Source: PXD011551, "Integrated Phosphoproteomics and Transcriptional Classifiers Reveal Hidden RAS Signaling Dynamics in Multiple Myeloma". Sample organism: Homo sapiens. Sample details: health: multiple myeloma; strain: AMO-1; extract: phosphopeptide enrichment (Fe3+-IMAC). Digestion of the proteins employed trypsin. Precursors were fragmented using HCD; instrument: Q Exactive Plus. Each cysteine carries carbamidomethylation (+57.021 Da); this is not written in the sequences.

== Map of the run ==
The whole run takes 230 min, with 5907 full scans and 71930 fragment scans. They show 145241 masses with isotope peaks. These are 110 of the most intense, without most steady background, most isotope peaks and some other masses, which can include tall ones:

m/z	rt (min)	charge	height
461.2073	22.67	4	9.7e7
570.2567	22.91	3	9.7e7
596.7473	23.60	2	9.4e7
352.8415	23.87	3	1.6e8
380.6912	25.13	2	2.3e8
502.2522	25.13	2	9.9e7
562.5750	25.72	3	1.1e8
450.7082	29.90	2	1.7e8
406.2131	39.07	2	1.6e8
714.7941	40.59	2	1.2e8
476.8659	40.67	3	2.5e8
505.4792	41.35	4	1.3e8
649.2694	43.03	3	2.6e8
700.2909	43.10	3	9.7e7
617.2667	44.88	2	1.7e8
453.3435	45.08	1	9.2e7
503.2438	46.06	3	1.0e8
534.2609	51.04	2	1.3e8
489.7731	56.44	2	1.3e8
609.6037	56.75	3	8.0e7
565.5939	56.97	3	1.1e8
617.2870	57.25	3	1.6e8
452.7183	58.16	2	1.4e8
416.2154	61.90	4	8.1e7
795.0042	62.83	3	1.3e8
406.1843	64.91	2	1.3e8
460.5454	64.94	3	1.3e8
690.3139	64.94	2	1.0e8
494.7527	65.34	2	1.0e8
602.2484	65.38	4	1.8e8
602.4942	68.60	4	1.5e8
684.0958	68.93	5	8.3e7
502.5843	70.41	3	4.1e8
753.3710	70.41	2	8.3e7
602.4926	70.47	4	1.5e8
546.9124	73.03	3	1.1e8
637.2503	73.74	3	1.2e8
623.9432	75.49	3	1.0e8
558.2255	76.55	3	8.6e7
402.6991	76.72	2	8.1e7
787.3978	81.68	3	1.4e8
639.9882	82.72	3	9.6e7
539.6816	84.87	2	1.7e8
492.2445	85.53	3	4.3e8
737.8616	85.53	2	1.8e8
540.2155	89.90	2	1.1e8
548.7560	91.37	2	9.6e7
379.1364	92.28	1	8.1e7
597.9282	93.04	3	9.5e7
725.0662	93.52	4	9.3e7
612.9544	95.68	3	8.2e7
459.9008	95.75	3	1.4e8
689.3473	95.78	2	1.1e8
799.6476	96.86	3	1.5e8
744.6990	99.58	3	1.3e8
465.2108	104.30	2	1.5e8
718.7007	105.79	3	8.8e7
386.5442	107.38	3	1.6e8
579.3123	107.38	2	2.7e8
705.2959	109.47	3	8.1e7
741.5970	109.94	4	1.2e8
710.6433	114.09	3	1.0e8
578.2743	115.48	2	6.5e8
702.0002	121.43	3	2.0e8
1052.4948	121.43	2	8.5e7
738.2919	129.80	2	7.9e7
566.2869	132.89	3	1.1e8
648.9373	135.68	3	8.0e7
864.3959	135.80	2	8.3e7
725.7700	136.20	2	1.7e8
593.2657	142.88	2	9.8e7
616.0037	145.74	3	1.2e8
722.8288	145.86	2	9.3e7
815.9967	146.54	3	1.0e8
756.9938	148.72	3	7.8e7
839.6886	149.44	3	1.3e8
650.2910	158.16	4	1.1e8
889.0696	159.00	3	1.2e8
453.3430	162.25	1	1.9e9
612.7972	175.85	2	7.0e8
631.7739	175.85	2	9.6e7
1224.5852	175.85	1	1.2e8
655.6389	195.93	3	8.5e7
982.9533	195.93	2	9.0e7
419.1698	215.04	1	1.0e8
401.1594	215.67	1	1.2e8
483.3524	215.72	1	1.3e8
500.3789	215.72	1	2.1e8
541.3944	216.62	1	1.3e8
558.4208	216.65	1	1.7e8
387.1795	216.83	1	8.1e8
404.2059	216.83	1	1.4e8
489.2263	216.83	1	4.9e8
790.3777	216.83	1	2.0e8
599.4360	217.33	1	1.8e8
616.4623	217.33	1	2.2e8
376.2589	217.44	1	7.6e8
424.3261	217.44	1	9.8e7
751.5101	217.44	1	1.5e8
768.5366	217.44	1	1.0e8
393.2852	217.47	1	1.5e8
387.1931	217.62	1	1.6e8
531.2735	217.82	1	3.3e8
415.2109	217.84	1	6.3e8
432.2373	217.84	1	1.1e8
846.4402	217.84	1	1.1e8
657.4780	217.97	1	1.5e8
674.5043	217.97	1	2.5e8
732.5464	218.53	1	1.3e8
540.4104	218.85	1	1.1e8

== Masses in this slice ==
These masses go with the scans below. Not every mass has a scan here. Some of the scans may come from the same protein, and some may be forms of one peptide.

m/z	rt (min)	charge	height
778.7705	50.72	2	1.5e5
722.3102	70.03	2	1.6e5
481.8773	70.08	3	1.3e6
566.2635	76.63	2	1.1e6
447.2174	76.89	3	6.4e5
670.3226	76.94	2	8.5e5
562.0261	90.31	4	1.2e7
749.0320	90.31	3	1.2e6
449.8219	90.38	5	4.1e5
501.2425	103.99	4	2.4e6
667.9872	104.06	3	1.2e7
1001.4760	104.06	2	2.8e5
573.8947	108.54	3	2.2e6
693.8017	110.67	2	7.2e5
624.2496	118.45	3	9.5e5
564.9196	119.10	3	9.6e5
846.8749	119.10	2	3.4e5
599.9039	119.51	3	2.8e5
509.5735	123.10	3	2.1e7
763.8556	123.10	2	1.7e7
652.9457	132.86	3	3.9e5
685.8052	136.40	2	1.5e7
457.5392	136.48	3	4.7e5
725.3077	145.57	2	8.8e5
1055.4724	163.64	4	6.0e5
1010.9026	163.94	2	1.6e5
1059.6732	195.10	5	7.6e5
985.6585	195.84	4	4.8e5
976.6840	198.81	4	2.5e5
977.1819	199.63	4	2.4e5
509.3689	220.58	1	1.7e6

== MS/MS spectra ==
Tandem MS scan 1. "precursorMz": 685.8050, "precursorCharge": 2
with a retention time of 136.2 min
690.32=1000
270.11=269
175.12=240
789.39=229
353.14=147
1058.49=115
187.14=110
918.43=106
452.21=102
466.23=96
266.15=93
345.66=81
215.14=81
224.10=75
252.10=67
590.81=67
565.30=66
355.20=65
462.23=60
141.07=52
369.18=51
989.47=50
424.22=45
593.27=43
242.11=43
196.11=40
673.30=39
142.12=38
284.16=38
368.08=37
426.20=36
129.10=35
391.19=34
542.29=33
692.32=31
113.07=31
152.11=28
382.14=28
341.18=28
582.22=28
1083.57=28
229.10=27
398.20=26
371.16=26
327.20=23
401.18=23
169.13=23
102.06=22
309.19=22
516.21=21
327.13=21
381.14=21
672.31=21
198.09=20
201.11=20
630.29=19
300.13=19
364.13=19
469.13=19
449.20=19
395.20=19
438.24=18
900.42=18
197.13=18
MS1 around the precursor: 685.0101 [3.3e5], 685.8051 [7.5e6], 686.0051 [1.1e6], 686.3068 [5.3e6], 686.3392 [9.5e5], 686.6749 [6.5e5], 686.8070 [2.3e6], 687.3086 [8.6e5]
Top hit: LTS[Phospho]AEVPMATDR
Estimated probability: 98%
Interpreted peaks: 102.06: immonium E, 175.12: y1+, 187.14: a2+, 197.13: b2-H2O+, 201.11: int PM-CO, 215.14: b2+, 229.10: int PM, 284.16: b3-H3PO4+, 300.13: int PMA, 345.66: y6++, 355.20: b4-H3PO4+, 364.13: b3-H2O+, 368.08: int S[Phospho]AE, 382.14: b3+, 391.19: y3+, 395.20: y7++, 401.18: int PMAT, 462.23: y4+, 469.13: int TS[Phospho]AE, 516.21: int PMATD, 582.22: b5+, 593.27: y5+, 672.31: y6-H2O+, 673.30: y6-NH3+, 690.32: y6+, 789.39: y7+, 900.42: y8-H2O+, 918.43: y8+, 989.47: y9+, 1058.49: y10-H3PO4+

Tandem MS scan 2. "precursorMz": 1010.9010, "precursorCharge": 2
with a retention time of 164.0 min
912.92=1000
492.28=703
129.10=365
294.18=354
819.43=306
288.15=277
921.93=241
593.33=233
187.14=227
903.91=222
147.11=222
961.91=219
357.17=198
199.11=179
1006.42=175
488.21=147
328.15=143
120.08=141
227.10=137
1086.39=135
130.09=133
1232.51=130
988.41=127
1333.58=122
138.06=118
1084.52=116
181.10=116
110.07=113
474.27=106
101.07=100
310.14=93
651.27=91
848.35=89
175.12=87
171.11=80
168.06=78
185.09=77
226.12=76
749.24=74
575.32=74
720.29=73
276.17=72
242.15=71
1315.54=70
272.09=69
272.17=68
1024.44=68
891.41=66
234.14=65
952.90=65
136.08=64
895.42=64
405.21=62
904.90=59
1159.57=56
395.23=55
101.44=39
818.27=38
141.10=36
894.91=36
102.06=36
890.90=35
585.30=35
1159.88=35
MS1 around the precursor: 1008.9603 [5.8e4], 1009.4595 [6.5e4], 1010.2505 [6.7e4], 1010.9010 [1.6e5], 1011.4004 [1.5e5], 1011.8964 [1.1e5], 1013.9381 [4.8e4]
Top hit: RMS[Phospho]MYS[Phospho]QGTPETPTFK
Estimated probability: 55%
Alternatives: RMS[Phospho]MYSQGT[Phospho]PETPTFK (45%)
Interpreted peaks (top candidate): 101.07: immonium Q, 102.06: immonium E, 120.08: immonium F, 129.10: y1-H2O+, 130.09: y1-NH3+, 136.08: immonium Y, 147.11: y1+, 276.17: y2-H2O+, 288.15: b2+, 294.18: y2+, 310.14: int TPE-H2O, 328.15: int TPE, 357.17: b3-H3PO4+, 395.23: y3+, 474.27: y4-H2O+, 488.21: b4-H3PO4+, 492.28: y4+, 575.32: y5-H2O+, 593.33: y5+, 651.27: b5-H3PO4+, 749.24: b5+, 818.27: b6-H3PO4+, 819.43: y7+, 961.91: p-H3PO4++

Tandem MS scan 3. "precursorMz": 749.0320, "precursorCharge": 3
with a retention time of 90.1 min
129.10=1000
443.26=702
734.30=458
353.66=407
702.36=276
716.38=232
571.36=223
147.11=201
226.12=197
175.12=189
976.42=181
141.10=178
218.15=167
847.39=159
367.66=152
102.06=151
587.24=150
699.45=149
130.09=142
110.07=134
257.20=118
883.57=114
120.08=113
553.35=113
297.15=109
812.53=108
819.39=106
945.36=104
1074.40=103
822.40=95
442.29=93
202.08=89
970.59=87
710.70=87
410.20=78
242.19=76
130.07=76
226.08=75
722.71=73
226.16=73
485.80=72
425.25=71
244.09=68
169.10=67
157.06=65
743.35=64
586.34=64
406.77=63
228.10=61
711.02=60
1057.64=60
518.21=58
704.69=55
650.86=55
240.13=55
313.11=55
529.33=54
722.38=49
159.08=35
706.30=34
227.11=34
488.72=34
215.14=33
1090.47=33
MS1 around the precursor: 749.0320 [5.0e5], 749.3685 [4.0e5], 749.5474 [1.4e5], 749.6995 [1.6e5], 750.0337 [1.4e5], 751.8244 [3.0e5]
Top hit: SRCNS[Phospho]FIENSSALKKPQAK
Estimated probability: 98%
Interpreted peaks: 102.06: immonium E, 120.08: immonium F, 129.10: y1-H2O+, 130.09: y1-NH3+, 147.11: y1+, 159.08: int SA, 202.08: int NS, 218.15: y2+, 226.08: int EN-H2O, 226.12: int PQ, 226.16: int KP, 227.11: b2-NH3+, 242.19: int LK, 244.09: int EN, 257.20: int KK, 297.15: int PQA, 367.66: b6-H3PO4++, 406.77: y7++, 425.25: y4-H2O+, 442.29: y8++, 443.26: y4+, 485.80: y9++, 488.72: b8-H3PO4++, 518.21: b4+, 529.33: y10++, 571.36: y5+, 586.34: y11++, 587.24: b5-H3PO4+, 650.86: y12++, 699.45: y6+, 716.38: p-H3PO4+++, 734.30: b6-H3PO4+, 743.35: p-NH3+++, 812.53: y7+, 847.39: b7-H3PO4+, 883.57: y8+, 945.36: b7+, 970.59: y9+, 976.42: b8-H3PO4+, 1057.64: y10+, 1074.40: b8+, 1090.47: b9-H3PO4+

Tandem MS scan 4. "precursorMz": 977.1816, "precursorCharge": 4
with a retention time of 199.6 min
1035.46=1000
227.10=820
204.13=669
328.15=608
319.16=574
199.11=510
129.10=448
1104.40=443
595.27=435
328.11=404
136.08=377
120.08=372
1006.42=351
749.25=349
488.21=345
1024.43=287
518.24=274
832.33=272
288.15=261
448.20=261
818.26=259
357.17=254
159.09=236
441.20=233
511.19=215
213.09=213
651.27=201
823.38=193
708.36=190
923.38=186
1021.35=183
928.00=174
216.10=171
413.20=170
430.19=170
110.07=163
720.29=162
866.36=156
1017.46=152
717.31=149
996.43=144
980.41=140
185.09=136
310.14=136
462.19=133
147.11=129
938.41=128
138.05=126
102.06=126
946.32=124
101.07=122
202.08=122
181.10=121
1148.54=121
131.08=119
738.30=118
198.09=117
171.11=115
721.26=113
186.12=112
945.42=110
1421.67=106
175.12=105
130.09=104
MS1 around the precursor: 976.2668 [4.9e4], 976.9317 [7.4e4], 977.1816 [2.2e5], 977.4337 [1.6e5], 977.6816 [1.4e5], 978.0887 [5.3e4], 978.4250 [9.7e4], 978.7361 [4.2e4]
Top hit: RMS[Phospho]MYSQGTPETPTFKDHSFFSNLPDDIFEN[Deamidated]GK selected as M+1
Estimated probability: 90%
Interpreted peaks: 101.07: immonium Q, 102.06: immonium E, 110.07: immonium H, 120.08: immonium F, 129.10: y1-H2O+, 130.09: y1-NH3+, 136.08: immonium Y, 147.11: y1+, 171.11: int TP-CO, 181.10: int TP-H2O, 185.09: int PD-CO, 186.12: y2-H2O+, 198.09: int SQ-H2O, 199.11: int TP, 202.08: int SN, 204.13: y2+, 213.09: int PD, 216.10: int SQ, 227.10: int PE, 288.15: b2+, 310.14: int TPE-H2O, 319.16: y3+, 328.11: int PDD, 328.15: int TPE, 357.17: b3-H3PO4+, 430.19: y4-H2O+, 441.20: int LPDD, 448.20: y4+, 462.19: b8-H3PO4++, 488.21: b4-H3PO4+, 511.19: b8++, 518.24: y9++, 595.27: y5+, 651.27: b5-H3PO4+, 708.36: y6+, 717.31: int PDDIFE, 721.26: a5+, 738.30: b6-H3PO4+, 749.25: b5+, 823.38: y7+, 866.36: b7-H3PO4+, 923.38: b8-H3PO4+, 938.41: y8+, 1017.46: y9-H2O+, 1021.35: b8+, 1024.43: b9-H3PO4+, 1035.46: y9+, 1104.40: b9-H2O+, 1148.54: y10+

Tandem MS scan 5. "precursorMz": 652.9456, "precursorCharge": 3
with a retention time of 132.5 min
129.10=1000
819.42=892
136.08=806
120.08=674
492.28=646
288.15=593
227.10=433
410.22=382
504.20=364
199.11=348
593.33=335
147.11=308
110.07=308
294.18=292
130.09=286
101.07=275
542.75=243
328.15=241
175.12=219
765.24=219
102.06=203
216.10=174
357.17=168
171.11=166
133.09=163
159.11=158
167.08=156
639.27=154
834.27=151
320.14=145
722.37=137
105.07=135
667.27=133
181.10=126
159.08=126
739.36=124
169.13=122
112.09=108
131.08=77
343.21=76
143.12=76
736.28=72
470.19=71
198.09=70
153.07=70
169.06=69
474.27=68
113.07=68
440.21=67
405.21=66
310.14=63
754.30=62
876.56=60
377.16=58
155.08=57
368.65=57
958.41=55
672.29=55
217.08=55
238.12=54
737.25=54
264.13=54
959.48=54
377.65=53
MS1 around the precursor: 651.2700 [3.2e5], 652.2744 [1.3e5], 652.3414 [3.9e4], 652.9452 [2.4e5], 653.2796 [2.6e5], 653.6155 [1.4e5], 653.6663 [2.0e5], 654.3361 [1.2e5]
Top hit: RMS[Phospho]M[Oxidation]YSQGTPETPTFK
Estimated probability: 95%
Interpreted peaks: 101.07: immonium Q, 102.06: immonium E, 112.09: immonium R-NH3, 120.08: immonium F, 129.10: y1-H2O+, 130.09: y1-NH3+, 131.08: int GT-CO, 136.08: immonium Y, 147.11: y1+, 159.08: int GT, 171.11: int TP-CO, 181.10: int TP-H2O, 198.09: int SQ-H2O, 199.11: int TP, 216.10: int SQ, 227.10: int PE, 288.15: b2+, 294.18: y2+, 310.14: int TPE-H2O, 328.15: int TPE, 357.17: b3-H3PO4+, 377.65: b6-H3PO4++, 410.22: y7++, 470.19: b8-H3PO4++, 474.27: y4-H2O+, 492.28: y4+, 504.20: b4-H3PO4+, 593.33: y5+, 667.27: b5-H3PO4+, 722.37: y6+, 737.25: a5+, 754.30: b6-H3PO4+, 765.24: b5+, 819.42: y7+, 834.27: b6-H2O+, 959.48: y9-H2O+

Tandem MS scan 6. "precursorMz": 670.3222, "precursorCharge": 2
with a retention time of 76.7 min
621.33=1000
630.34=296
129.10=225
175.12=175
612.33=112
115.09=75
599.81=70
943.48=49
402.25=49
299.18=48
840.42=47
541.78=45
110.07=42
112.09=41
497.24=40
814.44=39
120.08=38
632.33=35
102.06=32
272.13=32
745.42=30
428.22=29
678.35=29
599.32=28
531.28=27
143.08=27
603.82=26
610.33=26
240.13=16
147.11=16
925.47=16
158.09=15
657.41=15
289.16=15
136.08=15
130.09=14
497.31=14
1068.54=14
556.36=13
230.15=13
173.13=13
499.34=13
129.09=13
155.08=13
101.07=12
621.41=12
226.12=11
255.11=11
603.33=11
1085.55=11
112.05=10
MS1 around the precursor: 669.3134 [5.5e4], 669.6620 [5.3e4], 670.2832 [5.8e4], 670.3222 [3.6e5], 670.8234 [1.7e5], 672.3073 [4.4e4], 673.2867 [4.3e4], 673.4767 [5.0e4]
Top hit: AARES[Phospho]LTEINR
Estimated probability: 99%
Interpreted peaks: 102.06: immonium E, 112.09: immonium R-NH3, 115.09: a2+, 143.08: b2+, 158.09: y1-NH3+, 175.12: y1+, 272.13: y2-NH3+, 289.16: y2+, 299.18: b3+, 402.25: y3+, 428.22: b4+, 497.24: b5-H3PO4+, 531.28: y4+, 610.33: b6-H3PO4+, 621.33: p-H3PO4++, 632.33: y5+, 745.42: y6+, 814.44: y7-H3PO4+, 840.42: b8-H3PO4+, 943.48: y8-H3PO4+

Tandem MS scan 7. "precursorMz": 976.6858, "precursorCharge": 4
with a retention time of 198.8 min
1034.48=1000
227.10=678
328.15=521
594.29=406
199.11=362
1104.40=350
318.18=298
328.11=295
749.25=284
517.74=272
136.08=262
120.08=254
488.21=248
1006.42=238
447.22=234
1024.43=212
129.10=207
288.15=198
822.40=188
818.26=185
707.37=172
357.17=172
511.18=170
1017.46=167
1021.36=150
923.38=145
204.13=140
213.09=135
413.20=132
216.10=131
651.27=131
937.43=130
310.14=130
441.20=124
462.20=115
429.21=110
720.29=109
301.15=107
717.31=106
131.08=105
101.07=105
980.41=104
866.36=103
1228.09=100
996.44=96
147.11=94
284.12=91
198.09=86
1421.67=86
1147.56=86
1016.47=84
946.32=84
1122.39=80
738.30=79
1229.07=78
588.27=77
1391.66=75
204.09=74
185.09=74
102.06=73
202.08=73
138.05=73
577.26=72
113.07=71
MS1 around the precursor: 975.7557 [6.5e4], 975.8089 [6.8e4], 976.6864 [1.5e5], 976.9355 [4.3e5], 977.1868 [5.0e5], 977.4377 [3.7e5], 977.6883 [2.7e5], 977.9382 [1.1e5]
Top hit: RMS[Phospho]MYSQGTPETPTFKDHSFFSNLPDDIFENGK
Estimated probability: 99%
Interpreted peaks: 101.07: immonium Q, 102.06: immonium E, 120.08: immonium F, 129.10: y1-H2O+, 136.08: immonium Y, 147.11: y1+, 185.09: int PD-CO, 198.09: int SQ-H2O, 199.11: int TP, 202.08: int SN, 204.13: y2+, 213.09: int PD, 216.10: int SQ, 227.10: int PE, 288.15: b2+, 301.15: y3-NH3+, 310.14: int TPE-H2O, 318.18: y3+, 328.11: int PDD, 328.15: int TPE, 357.17: b3-H3PO4+, 429.21: y4-H2O+, 441.20: int LPDD, 447.22: y4+, 462.20: b8-H3PO4++, 488.21: b4-H3PO4+, 511.18: b8++, 517.74: y9++, 577.26: y5-NH3+, 588.27: int PDDIF, 594.29: y5+, 651.27: b5-H3PO4+, 707.37: y6+, 717.31: int PDDIFE, 738.30: b6-H3PO4+, 749.25: b5+, 822.40: y7+, 866.36: b7-H3PO4+, 923.38: b8-H3PO4+, 937.43: y8+, 1016.47: y9-H2O+, 1017.46: y9-NH3+, 1021.36: b8+, 1024.43: b9-H3PO4+, 1034.48: y9+, 1104.40: b9-H2O+, 1147.56: y10+, 1391.66: y24++

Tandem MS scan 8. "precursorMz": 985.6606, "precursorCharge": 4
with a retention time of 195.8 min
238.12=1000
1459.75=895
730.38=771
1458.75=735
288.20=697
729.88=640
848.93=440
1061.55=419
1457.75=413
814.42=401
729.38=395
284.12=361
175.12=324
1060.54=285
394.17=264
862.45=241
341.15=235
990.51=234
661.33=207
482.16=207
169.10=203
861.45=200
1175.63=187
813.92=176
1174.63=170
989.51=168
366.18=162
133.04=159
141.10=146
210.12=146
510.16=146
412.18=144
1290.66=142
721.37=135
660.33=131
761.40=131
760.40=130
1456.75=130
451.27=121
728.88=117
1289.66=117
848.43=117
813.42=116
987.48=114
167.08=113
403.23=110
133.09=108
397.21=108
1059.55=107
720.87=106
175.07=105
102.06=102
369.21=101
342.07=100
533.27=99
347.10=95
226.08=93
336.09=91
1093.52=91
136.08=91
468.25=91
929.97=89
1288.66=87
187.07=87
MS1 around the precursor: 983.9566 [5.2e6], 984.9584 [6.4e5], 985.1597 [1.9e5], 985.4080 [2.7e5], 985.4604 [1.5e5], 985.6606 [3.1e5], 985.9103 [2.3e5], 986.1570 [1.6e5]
Top hit: DGS[Phospho]TEDTASSLCGEEDTEDEELEAAASHLNKDLYR selected as M+2
Estimated probability: 15%
Alternatives: DGSTEDTAS[Phospho]SLCGEEDTEDEELEAAASHLNKDLYR selected as M+2 (10%); DGSTEDTASSLCGEEDT[Phospho]EDEELEAAASHLNKDLYR selected as M+2 (10%); DGSTEDTASS[Phospho]LCGEEDTEDEELEAAASHLNKDLYR selected as M+2 (10%)
Interpreted peaks (top candidate): 102.06: immonium E, 133.04: immonium C(cam), 136.08: immonium Y, 175.12: y1+, 451.27: y3+, 929.97: y16++, 987.48: y17++, 1093.52: y19-H2O++

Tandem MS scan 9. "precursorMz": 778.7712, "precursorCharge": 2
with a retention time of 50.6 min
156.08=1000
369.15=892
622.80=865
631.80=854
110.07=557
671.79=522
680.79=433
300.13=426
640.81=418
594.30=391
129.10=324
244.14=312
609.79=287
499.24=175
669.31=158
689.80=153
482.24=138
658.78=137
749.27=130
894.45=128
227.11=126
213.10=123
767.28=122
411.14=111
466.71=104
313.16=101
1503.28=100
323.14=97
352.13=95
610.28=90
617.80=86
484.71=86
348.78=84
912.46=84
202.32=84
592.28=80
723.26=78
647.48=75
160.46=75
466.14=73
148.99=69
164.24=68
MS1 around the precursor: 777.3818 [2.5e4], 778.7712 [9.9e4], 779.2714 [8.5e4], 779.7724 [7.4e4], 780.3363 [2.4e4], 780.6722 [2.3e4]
Top hit: SRS[Phospho]WTS[Phospho]PKS[Phospho]SGH
Estimated probability: 80%
Alternatives: SRS[Phospho]WT[Phospho]SPKS[Phospho]SGH (5%); SRS[Phospho]WTS[Phospho]PKSS[Phospho]GH (5%)
Interpreted peaks (top candidate): 110.07: immonium H, 156.08: y1+, 213.10: y2+, 227.11: b2-NH3+, 244.14: b2+, 300.13: y3+, 313.16: b3-H3PO4+, 369.15: y4-H3PO4+, 411.14: b3+, 499.24: b4-H3PO4+, 594.30: y6-H3PO4+, 767.28: b6-H3PO4+

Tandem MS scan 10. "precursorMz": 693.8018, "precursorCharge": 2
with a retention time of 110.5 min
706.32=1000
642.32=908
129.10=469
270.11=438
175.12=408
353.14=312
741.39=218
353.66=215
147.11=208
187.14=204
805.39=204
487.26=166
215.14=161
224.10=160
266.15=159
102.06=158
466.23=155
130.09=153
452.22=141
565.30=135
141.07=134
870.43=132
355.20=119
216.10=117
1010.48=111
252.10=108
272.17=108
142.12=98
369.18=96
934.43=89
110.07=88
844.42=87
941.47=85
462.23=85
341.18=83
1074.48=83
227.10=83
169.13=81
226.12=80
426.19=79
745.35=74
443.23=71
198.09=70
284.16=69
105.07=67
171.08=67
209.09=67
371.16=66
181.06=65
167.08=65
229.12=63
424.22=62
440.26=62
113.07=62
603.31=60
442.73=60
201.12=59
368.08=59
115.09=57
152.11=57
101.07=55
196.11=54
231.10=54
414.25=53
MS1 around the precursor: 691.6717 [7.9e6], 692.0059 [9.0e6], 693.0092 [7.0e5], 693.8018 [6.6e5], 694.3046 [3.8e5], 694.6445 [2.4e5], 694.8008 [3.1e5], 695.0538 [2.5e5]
Against scan 1, this peptide measures about 15.99 Da heavier. The peaks in common include scan 1's b2+, y1+ and y4+. Moved by the same mass, divided by the ion's charge: scan 1's y6+ to 706.32, y6++ to 353.66, y7+ to 805.39, y8+ to 934.43.
Top hit: LTS[Phospho]AEVPM[Oxidation]ATDR
Estimated probability: 98%
Interpreted peaks: 102.06: immonium E, 175.12: y1+, 187.14: a2+, 215.14: b2+, 284.16: b3-H3PO4+, 353.66: y6++, 355.20: b4-H3PO4+, 368.08: int S[Phospho]AE, 462.23: y4+, 642.32: y6-CH4SO+, 706.32: y6+, 741.39: y7-CH4SO+, 805.39: y7+, 870.43: y8-CH4SO+, 934.43: y8+, 1074.48: y10-H3PO4+

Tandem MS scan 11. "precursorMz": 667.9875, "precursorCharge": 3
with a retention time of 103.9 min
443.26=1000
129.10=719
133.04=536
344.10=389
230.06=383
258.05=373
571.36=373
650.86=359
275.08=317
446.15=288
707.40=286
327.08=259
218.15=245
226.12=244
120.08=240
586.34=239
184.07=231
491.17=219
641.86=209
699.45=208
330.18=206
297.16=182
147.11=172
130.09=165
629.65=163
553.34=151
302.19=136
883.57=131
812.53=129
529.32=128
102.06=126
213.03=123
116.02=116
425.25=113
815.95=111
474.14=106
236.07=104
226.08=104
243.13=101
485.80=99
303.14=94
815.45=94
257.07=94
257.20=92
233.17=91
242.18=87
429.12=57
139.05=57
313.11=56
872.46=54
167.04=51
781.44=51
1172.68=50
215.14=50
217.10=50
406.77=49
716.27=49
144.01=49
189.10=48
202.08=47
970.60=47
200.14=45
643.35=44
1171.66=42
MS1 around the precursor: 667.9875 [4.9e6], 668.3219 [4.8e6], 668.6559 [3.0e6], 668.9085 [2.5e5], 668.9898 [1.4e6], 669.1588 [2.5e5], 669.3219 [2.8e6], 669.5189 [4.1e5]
Relative to scan 3, the neutral mass is about 243.13 Da lighter. Recurring here: that scan's y7+, y7++, y8+, y9+, y9++, y10++, y11++ and y12++. Shifted by that mass: that scan's b4+ to 275.08 (b2+ here).
Top hit: CNS[Phospho]FIENSSALKKPQAK
Estimated probability: 99%
Interpreted peaks: 102.06: immonium E, 120.08: immonium F, 129.10: y1-H2O+, 130.09: y1-NH3+, 133.04: a1+, 147.11: y1+, 184.07: int NS-H2O, 200.14: y2-H2O+, 202.08: int NS, 215.14: int IE-CO, 218.15: y2+, 226.12: int PQ, 242.18: int LK, 243.13: int IE, 257.07: b2-H2O+, 257.20: int KK, 258.05: b2-NH3+, 275.08: b2+, 297.16: int PQA, 344.10: b3-H3PO4+, 406.77: y7++, 425.25: y4-H2O+, 443.26: y4+, 485.80: y9++, 491.17: b4-H3PO4+, 529.32: y10++, 571.36: y5+, 586.34: y11++, 641.86: y12-H2O++, 650.86: y12++, 699.45: y6+, 707.40: y13++, 812.53: y7+, 815.45: y15-H3PO4++, 815.95: y15-H3PO4++ M+1, 883.57: y8+, 970.60: y9+

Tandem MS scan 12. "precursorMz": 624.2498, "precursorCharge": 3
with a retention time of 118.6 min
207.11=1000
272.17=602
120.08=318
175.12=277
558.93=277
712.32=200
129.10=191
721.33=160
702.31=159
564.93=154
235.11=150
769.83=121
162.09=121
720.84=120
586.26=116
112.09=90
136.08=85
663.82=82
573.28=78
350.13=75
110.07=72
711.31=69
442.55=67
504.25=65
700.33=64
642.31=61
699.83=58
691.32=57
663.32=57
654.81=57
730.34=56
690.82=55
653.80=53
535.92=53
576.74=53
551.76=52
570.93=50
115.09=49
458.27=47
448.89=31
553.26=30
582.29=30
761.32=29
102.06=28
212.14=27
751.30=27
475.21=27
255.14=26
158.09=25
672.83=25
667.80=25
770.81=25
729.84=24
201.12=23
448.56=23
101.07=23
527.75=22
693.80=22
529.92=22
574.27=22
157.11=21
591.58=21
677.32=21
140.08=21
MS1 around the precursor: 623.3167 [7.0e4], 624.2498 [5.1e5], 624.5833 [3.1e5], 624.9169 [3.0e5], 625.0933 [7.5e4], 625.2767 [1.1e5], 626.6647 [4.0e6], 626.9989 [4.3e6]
Top hit: SFDYNYRRS[Phospho]YS[Phospho]PR
Estimated probability: 98%
Interpreted peaks: 112.09: immonium R-NH3, 120.08: immonium F, 136.08: immonium Y, 157.11: y1-H2O+, 158.09: y1-NH3+, 175.12: y1+, 207.11: a2+, 235.11: b2+, 255.14: y2-NH3+, 272.17: y2+, 350.13: b3+, 504.25: y4-H3PO4+, 551.76: b8++, 586.26: b9-H3PO4++, 591.58: p-H3PO4+++, 667.80: b10-H3PO4++, 751.30: b11-H3PO4++, 769.83: y11-H3PO4++

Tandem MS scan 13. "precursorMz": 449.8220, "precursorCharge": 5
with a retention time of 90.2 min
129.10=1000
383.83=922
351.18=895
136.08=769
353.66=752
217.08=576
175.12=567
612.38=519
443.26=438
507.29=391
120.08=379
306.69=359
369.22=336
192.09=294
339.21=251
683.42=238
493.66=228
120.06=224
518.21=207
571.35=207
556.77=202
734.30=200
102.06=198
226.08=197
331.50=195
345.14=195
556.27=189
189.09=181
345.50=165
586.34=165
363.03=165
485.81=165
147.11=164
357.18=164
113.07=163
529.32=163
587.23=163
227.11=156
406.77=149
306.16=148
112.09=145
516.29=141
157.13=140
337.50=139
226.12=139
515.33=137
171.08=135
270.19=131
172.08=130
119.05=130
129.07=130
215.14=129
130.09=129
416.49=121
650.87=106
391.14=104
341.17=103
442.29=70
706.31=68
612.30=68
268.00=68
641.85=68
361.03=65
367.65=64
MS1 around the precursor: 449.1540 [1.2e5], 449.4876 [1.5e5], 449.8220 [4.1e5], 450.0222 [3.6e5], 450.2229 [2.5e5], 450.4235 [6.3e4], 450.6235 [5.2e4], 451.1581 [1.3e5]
The same neutral mass as scan 3, in a different charge state and at about the same time. The peaks in common include scan 3's y4+, y5+, y7++, y8++, y9++, y10++, y11++ and y12++.
Top hit: SRCNS[Phospho]FIENSSALKKPQAK
Estimated probability: 95%
Interpreted peaks: 102.06: immonium E, 112.09: immonium R-NH3, 120.08: immonium F, 129.10: y1-H2O+, 130.09: y1-NH3+, 147.11: y1+, 227.11: b2-NH3+, 367.65: b6-H3PO4++, 406.77: y7++, 442.29: y8++, 443.26: y4+, 485.81: y9++, 518.21: b4+, 529.32: y10++, 571.35: y5+, 586.34: y11++, 587.23: b5-H3PO4+, 641.85: y12-H2O++, 650.87: y12++, 734.30: b6-H3PO4+

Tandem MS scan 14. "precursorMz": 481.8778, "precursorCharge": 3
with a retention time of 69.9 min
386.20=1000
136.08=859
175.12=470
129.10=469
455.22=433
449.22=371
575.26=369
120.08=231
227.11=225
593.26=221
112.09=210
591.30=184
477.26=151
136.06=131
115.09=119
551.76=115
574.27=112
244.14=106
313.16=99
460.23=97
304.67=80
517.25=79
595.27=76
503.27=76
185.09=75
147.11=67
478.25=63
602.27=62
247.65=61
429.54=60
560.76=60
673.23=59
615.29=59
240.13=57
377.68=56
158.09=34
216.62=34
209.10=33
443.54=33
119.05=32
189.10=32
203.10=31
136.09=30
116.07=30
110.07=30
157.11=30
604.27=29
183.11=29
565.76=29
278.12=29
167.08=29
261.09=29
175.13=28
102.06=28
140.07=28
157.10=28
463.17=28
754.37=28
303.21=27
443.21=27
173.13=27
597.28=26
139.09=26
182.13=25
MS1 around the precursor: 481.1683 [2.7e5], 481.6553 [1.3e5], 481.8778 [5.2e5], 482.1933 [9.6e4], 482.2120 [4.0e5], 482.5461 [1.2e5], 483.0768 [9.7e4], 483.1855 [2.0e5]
Top hit: SRS[Phospho]FDYNYRR
Estimated probability: 99%
Interpreted peaks: 112.09: immonium R-NH3, 120.08: immonium F, 136.08: immonium Y, 157.11: y1-H2O+, 158.09: y1-NH3+, 175.12: y1+, 227.11: b2-NH3+, 244.14: b2+, 247.65: y3++, 278.12: int YN, 304.67: y4++, 313.16: b3-H3PO4+, 377.68: y5-NH3++, 386.20: y5++, 449.22: p-H3PO4+++, 460.23: b4-H3PO4+, 477.26: y3-NH3+, 517.25: y7++, 551.76: y8-H3PO4++, 575.26: b5-H3PO4+, 591.30: y4-NH3+, 597.28: int YNYR, 673.23: b5+, 754.37: y5-NH3+

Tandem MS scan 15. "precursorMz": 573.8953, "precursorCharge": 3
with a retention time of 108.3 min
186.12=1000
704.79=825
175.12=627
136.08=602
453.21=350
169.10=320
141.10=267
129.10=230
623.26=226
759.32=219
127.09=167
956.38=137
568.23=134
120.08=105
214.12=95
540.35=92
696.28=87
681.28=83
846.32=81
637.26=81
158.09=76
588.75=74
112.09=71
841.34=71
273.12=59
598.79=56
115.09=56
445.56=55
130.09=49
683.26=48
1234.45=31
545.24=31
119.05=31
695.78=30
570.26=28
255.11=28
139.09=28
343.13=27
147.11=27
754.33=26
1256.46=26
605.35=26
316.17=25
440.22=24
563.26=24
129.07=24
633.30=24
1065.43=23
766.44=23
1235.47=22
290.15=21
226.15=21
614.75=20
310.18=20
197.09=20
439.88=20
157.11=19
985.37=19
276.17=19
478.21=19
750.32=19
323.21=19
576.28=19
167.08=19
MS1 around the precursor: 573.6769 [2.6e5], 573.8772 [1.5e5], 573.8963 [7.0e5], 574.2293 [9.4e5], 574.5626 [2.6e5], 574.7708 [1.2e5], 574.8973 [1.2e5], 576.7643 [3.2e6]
Top hit: NVYS[Phospho]SSRYDDYDR
Estimated probability: 95%
Interpreted peaks: 112.09: immonium R-NH3, 136.08: immonium Y, 157.11: y1-H2O+, 158.09: y1-NH3+, 175.12: y1+, 186.12: a2+, 197.09: b2-NH3+, 214.12: b2+, 273.12: y2-NH3+, 290.15: y2+, 453.21: y3+, 545.24: y8++, 568.23: y4+, 588.75: y9++, 623.26: y10-H3PO4++, 683.26: y5+, 704.79: y11-H3PO4++, 754.33: y12-H3PO4++, 846.32: y6+

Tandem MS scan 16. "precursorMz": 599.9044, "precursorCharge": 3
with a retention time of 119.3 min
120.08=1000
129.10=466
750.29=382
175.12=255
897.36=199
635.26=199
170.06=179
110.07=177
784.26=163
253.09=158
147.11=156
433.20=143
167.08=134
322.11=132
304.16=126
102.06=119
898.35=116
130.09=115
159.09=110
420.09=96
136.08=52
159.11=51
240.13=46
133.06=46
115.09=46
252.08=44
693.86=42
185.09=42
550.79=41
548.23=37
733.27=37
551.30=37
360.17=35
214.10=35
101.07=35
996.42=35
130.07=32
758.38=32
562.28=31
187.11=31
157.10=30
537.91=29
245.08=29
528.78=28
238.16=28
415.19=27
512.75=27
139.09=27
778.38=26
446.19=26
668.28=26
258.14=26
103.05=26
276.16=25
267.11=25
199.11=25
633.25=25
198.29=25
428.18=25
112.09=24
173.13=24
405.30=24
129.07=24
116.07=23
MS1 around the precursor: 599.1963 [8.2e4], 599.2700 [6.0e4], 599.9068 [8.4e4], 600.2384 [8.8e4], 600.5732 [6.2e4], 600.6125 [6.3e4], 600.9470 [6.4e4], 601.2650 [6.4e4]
Top hit: none found

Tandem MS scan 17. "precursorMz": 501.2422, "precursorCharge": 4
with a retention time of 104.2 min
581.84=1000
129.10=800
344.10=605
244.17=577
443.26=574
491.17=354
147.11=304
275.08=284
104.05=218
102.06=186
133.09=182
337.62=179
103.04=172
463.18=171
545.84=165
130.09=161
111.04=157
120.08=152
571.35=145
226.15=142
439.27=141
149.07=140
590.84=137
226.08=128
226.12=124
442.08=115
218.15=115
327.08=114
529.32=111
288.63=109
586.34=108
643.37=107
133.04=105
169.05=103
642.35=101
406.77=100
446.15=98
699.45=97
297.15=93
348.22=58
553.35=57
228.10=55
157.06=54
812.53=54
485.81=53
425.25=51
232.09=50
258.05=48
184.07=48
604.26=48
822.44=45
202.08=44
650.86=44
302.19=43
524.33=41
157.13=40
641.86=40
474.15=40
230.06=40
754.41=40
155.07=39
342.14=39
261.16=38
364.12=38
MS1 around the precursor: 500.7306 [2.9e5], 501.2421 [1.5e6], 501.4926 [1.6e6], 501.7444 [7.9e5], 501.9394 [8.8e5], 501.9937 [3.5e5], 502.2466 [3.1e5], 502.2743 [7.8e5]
Same neutral mass as scan 11, at another charge and at about the same time. The peaks in common include that scan's y5+, y6+, y7+, y7++, y9++, y10++, y11++ and y12++.
Top hit: CNS[Phospho]FIENSSALKKPQAK
Estimated probability: 99%
Interpreted peaks: 102.06: immonium E, 120.08: immonium F, 129.10: y1-H2O+, 130.09: y1-NH3+, 133.04: a1+, 147.11: y1+, 218.15: y2+, 258.05: b2-NH3+, 275.08: b2+, 297.15: int PQA, 344.10: b3-H3PO4+, 406.77: y7++, 442.08: b3+, 443.26: y4+, 485.81: y9++, 491.17: b4-H3PO4+, 529.32: y10++, 571.35: y5+, 586.34: y11++, 604.26: b5-H3PO4+, 641.86: y12-H2O++, 642.35: y12-NH3++, 650.86: y12++, 699.45: y6+, 812.53: y7+

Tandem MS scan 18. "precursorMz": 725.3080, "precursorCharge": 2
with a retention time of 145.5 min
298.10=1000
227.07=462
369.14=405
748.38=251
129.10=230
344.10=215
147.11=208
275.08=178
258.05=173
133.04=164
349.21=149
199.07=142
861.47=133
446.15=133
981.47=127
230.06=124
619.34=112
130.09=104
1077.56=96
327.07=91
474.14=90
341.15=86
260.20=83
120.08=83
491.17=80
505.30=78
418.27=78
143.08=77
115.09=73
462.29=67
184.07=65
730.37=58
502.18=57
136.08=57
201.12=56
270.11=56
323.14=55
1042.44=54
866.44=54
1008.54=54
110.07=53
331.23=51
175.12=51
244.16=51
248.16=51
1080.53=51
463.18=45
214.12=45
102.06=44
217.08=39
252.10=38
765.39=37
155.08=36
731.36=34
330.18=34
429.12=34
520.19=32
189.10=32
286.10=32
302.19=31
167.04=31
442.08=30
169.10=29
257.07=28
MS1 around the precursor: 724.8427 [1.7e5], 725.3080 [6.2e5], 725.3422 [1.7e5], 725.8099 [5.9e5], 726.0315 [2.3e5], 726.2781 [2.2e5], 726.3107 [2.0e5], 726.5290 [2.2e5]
Compared with scan 17, the neutral mass is about 552.34 Da lighter. The peaks in common include that scan's b2+, b3+ and y1+. Moved by the same mass: that scan's y7+ to 260.20 (y2+ here).
Top hit: CNS[Phospho]FIENSSALK
Estimated probability: 99%
Interpreted peaks: 102.06: immonium E, 120.08: immonium F, 129.10: y1-H2O+, 130.09: y1-NH3+, 133.04: a1+, 147.11: y1+, 257.07: b2-H2O+, 258.05: b2-NH3+, 260.20: y2+, 275.08: b2+, 331.23: y3+, 344.10: b3-H3PO4+, 418.27: y4+, 442.08: b3+, 491.17: b4-H3PO4+, 505.30: y5+, 619.34: y6+, 730.37: y7-H2O+, 731.36: y7-NH3+, 748.38: y7+, 861.47: y8+, 1008.54: y9+, 1077.56: y10-H3PO4+

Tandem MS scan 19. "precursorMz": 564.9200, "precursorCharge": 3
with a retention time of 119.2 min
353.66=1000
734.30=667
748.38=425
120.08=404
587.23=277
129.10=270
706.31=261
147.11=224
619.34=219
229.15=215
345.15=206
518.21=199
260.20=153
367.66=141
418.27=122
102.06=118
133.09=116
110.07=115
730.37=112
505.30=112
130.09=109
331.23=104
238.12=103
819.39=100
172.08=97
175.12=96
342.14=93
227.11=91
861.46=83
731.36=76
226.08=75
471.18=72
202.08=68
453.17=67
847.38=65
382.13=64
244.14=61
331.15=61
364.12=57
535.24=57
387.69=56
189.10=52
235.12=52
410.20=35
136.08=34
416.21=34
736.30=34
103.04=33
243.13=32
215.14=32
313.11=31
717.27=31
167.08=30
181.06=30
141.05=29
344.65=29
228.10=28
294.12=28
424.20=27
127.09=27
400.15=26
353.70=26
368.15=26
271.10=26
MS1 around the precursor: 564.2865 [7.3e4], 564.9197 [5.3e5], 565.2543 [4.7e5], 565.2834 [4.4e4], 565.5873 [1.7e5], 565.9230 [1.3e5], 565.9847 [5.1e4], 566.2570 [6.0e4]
Against scan 18, this peptide measures about 243.14 Da heavier. Shared peaks include that scan's y1+, y2+, y3+, y4+, y5+, y6+, y7+ and y8+. Moved by the same mass: that scan's b2+ to 518.21 (b4+ here).
Top hit: SRCNS[Phospho]FIENSSALK
Estimated probability: 99%
Interpreted peaks: 102.06: immonium E, 120.08: immonium F, 129.10: y1-H2O+, 130.09: y1-NH3+, 147.11: y1+, 202.08: int NS, 215.14: int IE-CO, 227.11: b2-NH3+, 243.13: int IE, 244.14: b2+, 260.20: y2+, 294.12: b5-H3PO4++, 331.23: y3+, 367.66: b6-H3PO4++, 418.27: y4+, 424.20: b7-H3PO4++, 505.30: y5+, 518.21: b4+, 587.23: b5-H3PO4+, 619.34: y6+, 717.27: b12++, 730.37: y7-H2O+, 731.36: y7-NH3+, 734.30: b6-H3PO4+, 748.38: y7+, 847.38: b7-H3PO4+, 861.46: y8+

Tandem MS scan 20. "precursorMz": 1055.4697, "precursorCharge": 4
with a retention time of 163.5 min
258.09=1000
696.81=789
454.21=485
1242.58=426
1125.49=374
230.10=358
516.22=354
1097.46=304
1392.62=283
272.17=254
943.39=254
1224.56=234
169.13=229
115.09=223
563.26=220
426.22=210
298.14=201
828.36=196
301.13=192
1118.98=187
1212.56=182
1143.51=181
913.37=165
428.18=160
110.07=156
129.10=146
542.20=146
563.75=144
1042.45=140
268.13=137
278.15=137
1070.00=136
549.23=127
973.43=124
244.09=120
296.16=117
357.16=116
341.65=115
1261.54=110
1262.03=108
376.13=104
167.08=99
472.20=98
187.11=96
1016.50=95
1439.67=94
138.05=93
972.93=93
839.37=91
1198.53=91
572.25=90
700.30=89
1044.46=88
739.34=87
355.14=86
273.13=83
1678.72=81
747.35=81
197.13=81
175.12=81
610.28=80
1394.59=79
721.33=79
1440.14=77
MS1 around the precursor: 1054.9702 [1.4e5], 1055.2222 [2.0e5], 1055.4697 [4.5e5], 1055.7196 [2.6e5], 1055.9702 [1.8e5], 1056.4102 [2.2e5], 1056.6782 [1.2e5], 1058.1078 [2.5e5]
Top hit: HYTNPSQDVTVPCPVPSTPPT[Phospho]PSPSTPPTPSPSCCHPR selected as M+2
Estimated probability: 45%
Alternatives: HYTNPSQDVTVPCPVPSTPPTPS[Phospho]PSTPPTPSPSCCHPR selected as M+2 (40%)
Interpreted peaks (top candidate): 110.07: immonium H, 169.13: int VP-CO, 175.12: y1+, 197.13: int VP, 230.10: int PC-CO, 244.09: int QD, 258.09: int PC, 272.17: y2+, 273.13: a2+, 278.15: int TPP-H2O, 296.16: int TPP, 298.14: b5-H2O++, 301.13: b2+, 341.65: b6-H2O++, 355.14: int PCP, 357.16: int VPC, 376.13: int PPT[Phospho], 428.18: int PSQD, 454.21: int VPCP, 472.20: b8++, 516.22: b4+, 549.23: y9++, 563.26: b10-H2O++, 563.75: b10-NH3++, 572.25: b10++, 696.81: y12++, 700.30: b6+, 828.36: b7+, 839.37: y15++, 913.37: y7+, 943.39: b8+, 972.93: y18-H3PO4++, 973.43: y18-H3PO4++ M+1, 1042.45: b9+, 1070.00: y20-H3PO4++, 1097.46: y9+, 1118.98: y20++, 1125.49: b10-H2O+, 1143.51: b10+, 1212.56: y23-H3PO4++, 1224.56: b11-H2O+, 1242.58: b11+, 1261.54: y23++, 1392.62: y12+

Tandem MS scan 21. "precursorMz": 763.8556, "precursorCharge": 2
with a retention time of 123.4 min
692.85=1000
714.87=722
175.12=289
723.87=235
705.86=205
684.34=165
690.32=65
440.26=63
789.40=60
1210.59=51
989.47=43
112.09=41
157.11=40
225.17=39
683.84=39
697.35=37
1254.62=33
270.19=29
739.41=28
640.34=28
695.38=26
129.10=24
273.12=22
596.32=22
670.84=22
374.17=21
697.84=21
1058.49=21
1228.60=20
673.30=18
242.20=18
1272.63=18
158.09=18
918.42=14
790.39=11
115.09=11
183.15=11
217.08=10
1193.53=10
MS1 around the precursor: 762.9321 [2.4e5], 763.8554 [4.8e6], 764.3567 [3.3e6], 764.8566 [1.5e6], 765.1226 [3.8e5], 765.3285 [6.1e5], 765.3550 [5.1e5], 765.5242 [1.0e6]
Against scan 1, this peptide measures about 156.10 Da heavier. Recurring here: scan 1's y1+, y6+, y7+, y8+ and y9+.
Top hit: RLTS[Phospho]AEVPMATDR
Estimated probability: 90%
Alternatives: RLT[Phospho]SAEVPMATDR (10%)
Interpreted peaks (top candidate): 112.09: immonium R-NH3, 157.11: y1-H2O+, 158.09: y1-NH3+, 175.12: y1+, 217.08: int TD, 242.20: a2+, 270.19: b2+, 273.12: y2-NH3+, 374.17: y3-NH3+, 440.26: b4-H3PO4+, 640.34: b6-H3PO4+, 673.30: y6-NH3+, 690.32: y6+, 714.87: p-H3PO4++, 739.41: b7-H3PO4+, 789.40: y7+, 918.42: y8+, 989.47: y9+, 1058.49: y10-H3PO4+, 1254.62: b12-H3PO4+, 1272.63: y12-H3PO4+

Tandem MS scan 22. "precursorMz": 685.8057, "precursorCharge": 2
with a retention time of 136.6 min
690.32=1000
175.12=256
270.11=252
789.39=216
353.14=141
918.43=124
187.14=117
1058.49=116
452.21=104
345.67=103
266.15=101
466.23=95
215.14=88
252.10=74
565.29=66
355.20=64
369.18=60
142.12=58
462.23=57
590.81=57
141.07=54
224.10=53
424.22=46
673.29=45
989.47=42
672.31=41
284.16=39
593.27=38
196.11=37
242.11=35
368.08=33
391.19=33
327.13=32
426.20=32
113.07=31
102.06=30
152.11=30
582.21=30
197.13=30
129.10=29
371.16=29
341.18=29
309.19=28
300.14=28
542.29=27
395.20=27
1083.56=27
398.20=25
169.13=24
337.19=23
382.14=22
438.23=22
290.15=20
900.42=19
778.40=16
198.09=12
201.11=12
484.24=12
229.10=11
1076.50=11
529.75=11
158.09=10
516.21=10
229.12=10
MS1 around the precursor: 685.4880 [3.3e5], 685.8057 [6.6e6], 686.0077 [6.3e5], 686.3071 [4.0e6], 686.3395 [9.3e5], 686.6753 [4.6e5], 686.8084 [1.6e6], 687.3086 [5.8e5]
Same precursor as scan 1 and at about the same time. The peaks in common include that scan's y4+, y5+, y6+, y6++, y7+, y7++, y8+ and y9+.
Top hit: LTS[Phospho]AEVPMATDR
Estimated probability: 90%
Alternatives: LT[Phospho]SAEVPMATDR (10%)
Interpreted peaks (top candidate): 102.06: immonium E, 158.09: y1-NH3+, 175.12: y1+, 187.14: a2+, 197.13: b2-H2O+, 201.11: int PM-CO, 215.14: b2+, 229.10: int PM, 229.12: int EV, 284.16: b3-H3PO4+, 290.15: y2+, 300.14: int PMA, 345.67: y6++, 355.20: b4-H3PO4+, 368.08: int S[Phospho]AE, 382.14: b3+, 391.19: y3+, 395.20: y7++, 462.23: y4+, 484.24: b5-H3PO4+, 516.21: int PMATD, 529.75: y10-H3PO4++, 582.21: b5+, 593.27: y5+, 672.31: y6-H2O+, 673.29: y6-NH3+, 690.32: y6+, 789.39: y7+, 900.42: y8-H2O+, 918.43: y8+, 989.47: y9+, 1058.49: y10-H3PO4+

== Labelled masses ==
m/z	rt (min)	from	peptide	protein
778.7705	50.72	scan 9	SRS[Phospho]WTS[Phospho]PKS[Phospho]SGH (site uncertain)	SRSF10
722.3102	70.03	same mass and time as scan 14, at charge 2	SRS[Phospho]FDYNYRR	SRSF10
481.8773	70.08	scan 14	SRS[Phospho]FDYNYRR	SRSF10
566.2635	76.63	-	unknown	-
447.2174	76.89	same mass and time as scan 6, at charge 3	AARES[Phospho]LTEINR	RIPOR2
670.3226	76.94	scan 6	AARES[Phospho]LTEINR	RIPOR2
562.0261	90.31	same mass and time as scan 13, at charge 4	SRCNS[Phospho]FIENSSALKKPQAK	RIPOR2
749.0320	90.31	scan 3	SRCNS[Phospho]FIENSSALKKPQAK	RIPOR2
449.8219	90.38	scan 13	SRCNS[Phospho]FIENSSALKKPQAK	RIPOR2
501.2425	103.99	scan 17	CNS[Phospho]FIENSSALKKPQAK	RIPOR2
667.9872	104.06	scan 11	CNS[Phospho]FIENSSALKKPQAK	RIPOR2
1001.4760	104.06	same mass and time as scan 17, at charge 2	CNS[Phospho]FIENSSALKKPQAK	RIPOR2
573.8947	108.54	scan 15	NVYS[Phospho]SSRYDDYDR	SRSF10
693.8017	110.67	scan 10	LTS[Phospho]AEVPM[Oxidation]ATDR	RIPOR2
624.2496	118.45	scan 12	SFDYNYRRS[Phospho]YS[Phospho]PR	SRSF10
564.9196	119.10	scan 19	SRCNS[Phospho]FIENSSALK	RIPOR2
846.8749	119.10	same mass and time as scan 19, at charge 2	SRCNS[Phospho]FIENSSALK	RIPOR2
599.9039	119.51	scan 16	unknown	-
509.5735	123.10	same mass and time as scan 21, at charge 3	RLTS[Phospho]AEVPMATDR (site uncertain)	RIPOR2
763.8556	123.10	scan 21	RLTS[Phospho]AEVPMATDR (site uncertain)	RIPOR2
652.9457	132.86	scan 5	RMS[Phospho]M[Oxidation]YSQGTPETPTFK	RIPOR2
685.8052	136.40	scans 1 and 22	LTS[Phospho]AEVPMATDR	RIPOR2
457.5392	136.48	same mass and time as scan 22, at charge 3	LTS[Phospho]AEVPMATDR (site uncertain)	RIPOR2
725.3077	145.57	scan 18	CNS[Phospho]FIENSSALK	RIPOR2
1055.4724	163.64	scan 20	HYTNPSQDVTVPCPVPSTPPT[Phospho]PSPSTPPTPSPSCCHPR selected as M+2 (site uncertain)	IGHA1
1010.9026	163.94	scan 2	RMS[Phospho]MYS[Phospho]QGTPETPTFK (site uncertain)	RIPOR2
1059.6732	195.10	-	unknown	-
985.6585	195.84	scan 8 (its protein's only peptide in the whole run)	DGS[Phospho]TEDTASSLCGEEDTEDEELEAAASHLNKDLYR selected as M+2 (only a guess)	BRF1, if the peptide is right (rests on one peptide)
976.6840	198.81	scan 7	RMS[Phospho]MYSQGTPETPTFKDHSFFSNLPDDIFENGK	a variant or close relative of RIPOR2
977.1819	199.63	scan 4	RMS[Phospho]MYSQGTPETPTFKDHSFFSNLPDDIFEN[Deamidated]GK selected as M+1	a variant or close relative of RIPOR2
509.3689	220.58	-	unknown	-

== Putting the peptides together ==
- Scans 1, 2, 3, 4, 5, 6, 7, 10, 11, 13, 17, 18, 19, 21 and 22: 9 peptides of Rho family-interacting cell polarization regulator 2 (RIPOR2, Q9Y4F9) or of its close relatives.
- Scans 9, 12, 14 and 15: 4 peptides of Serine/arginine-rich splicing factor 10 (SRSF10, O75494). These scans cover residues 103-115, 131-145 and 251-262 of its 262 residues.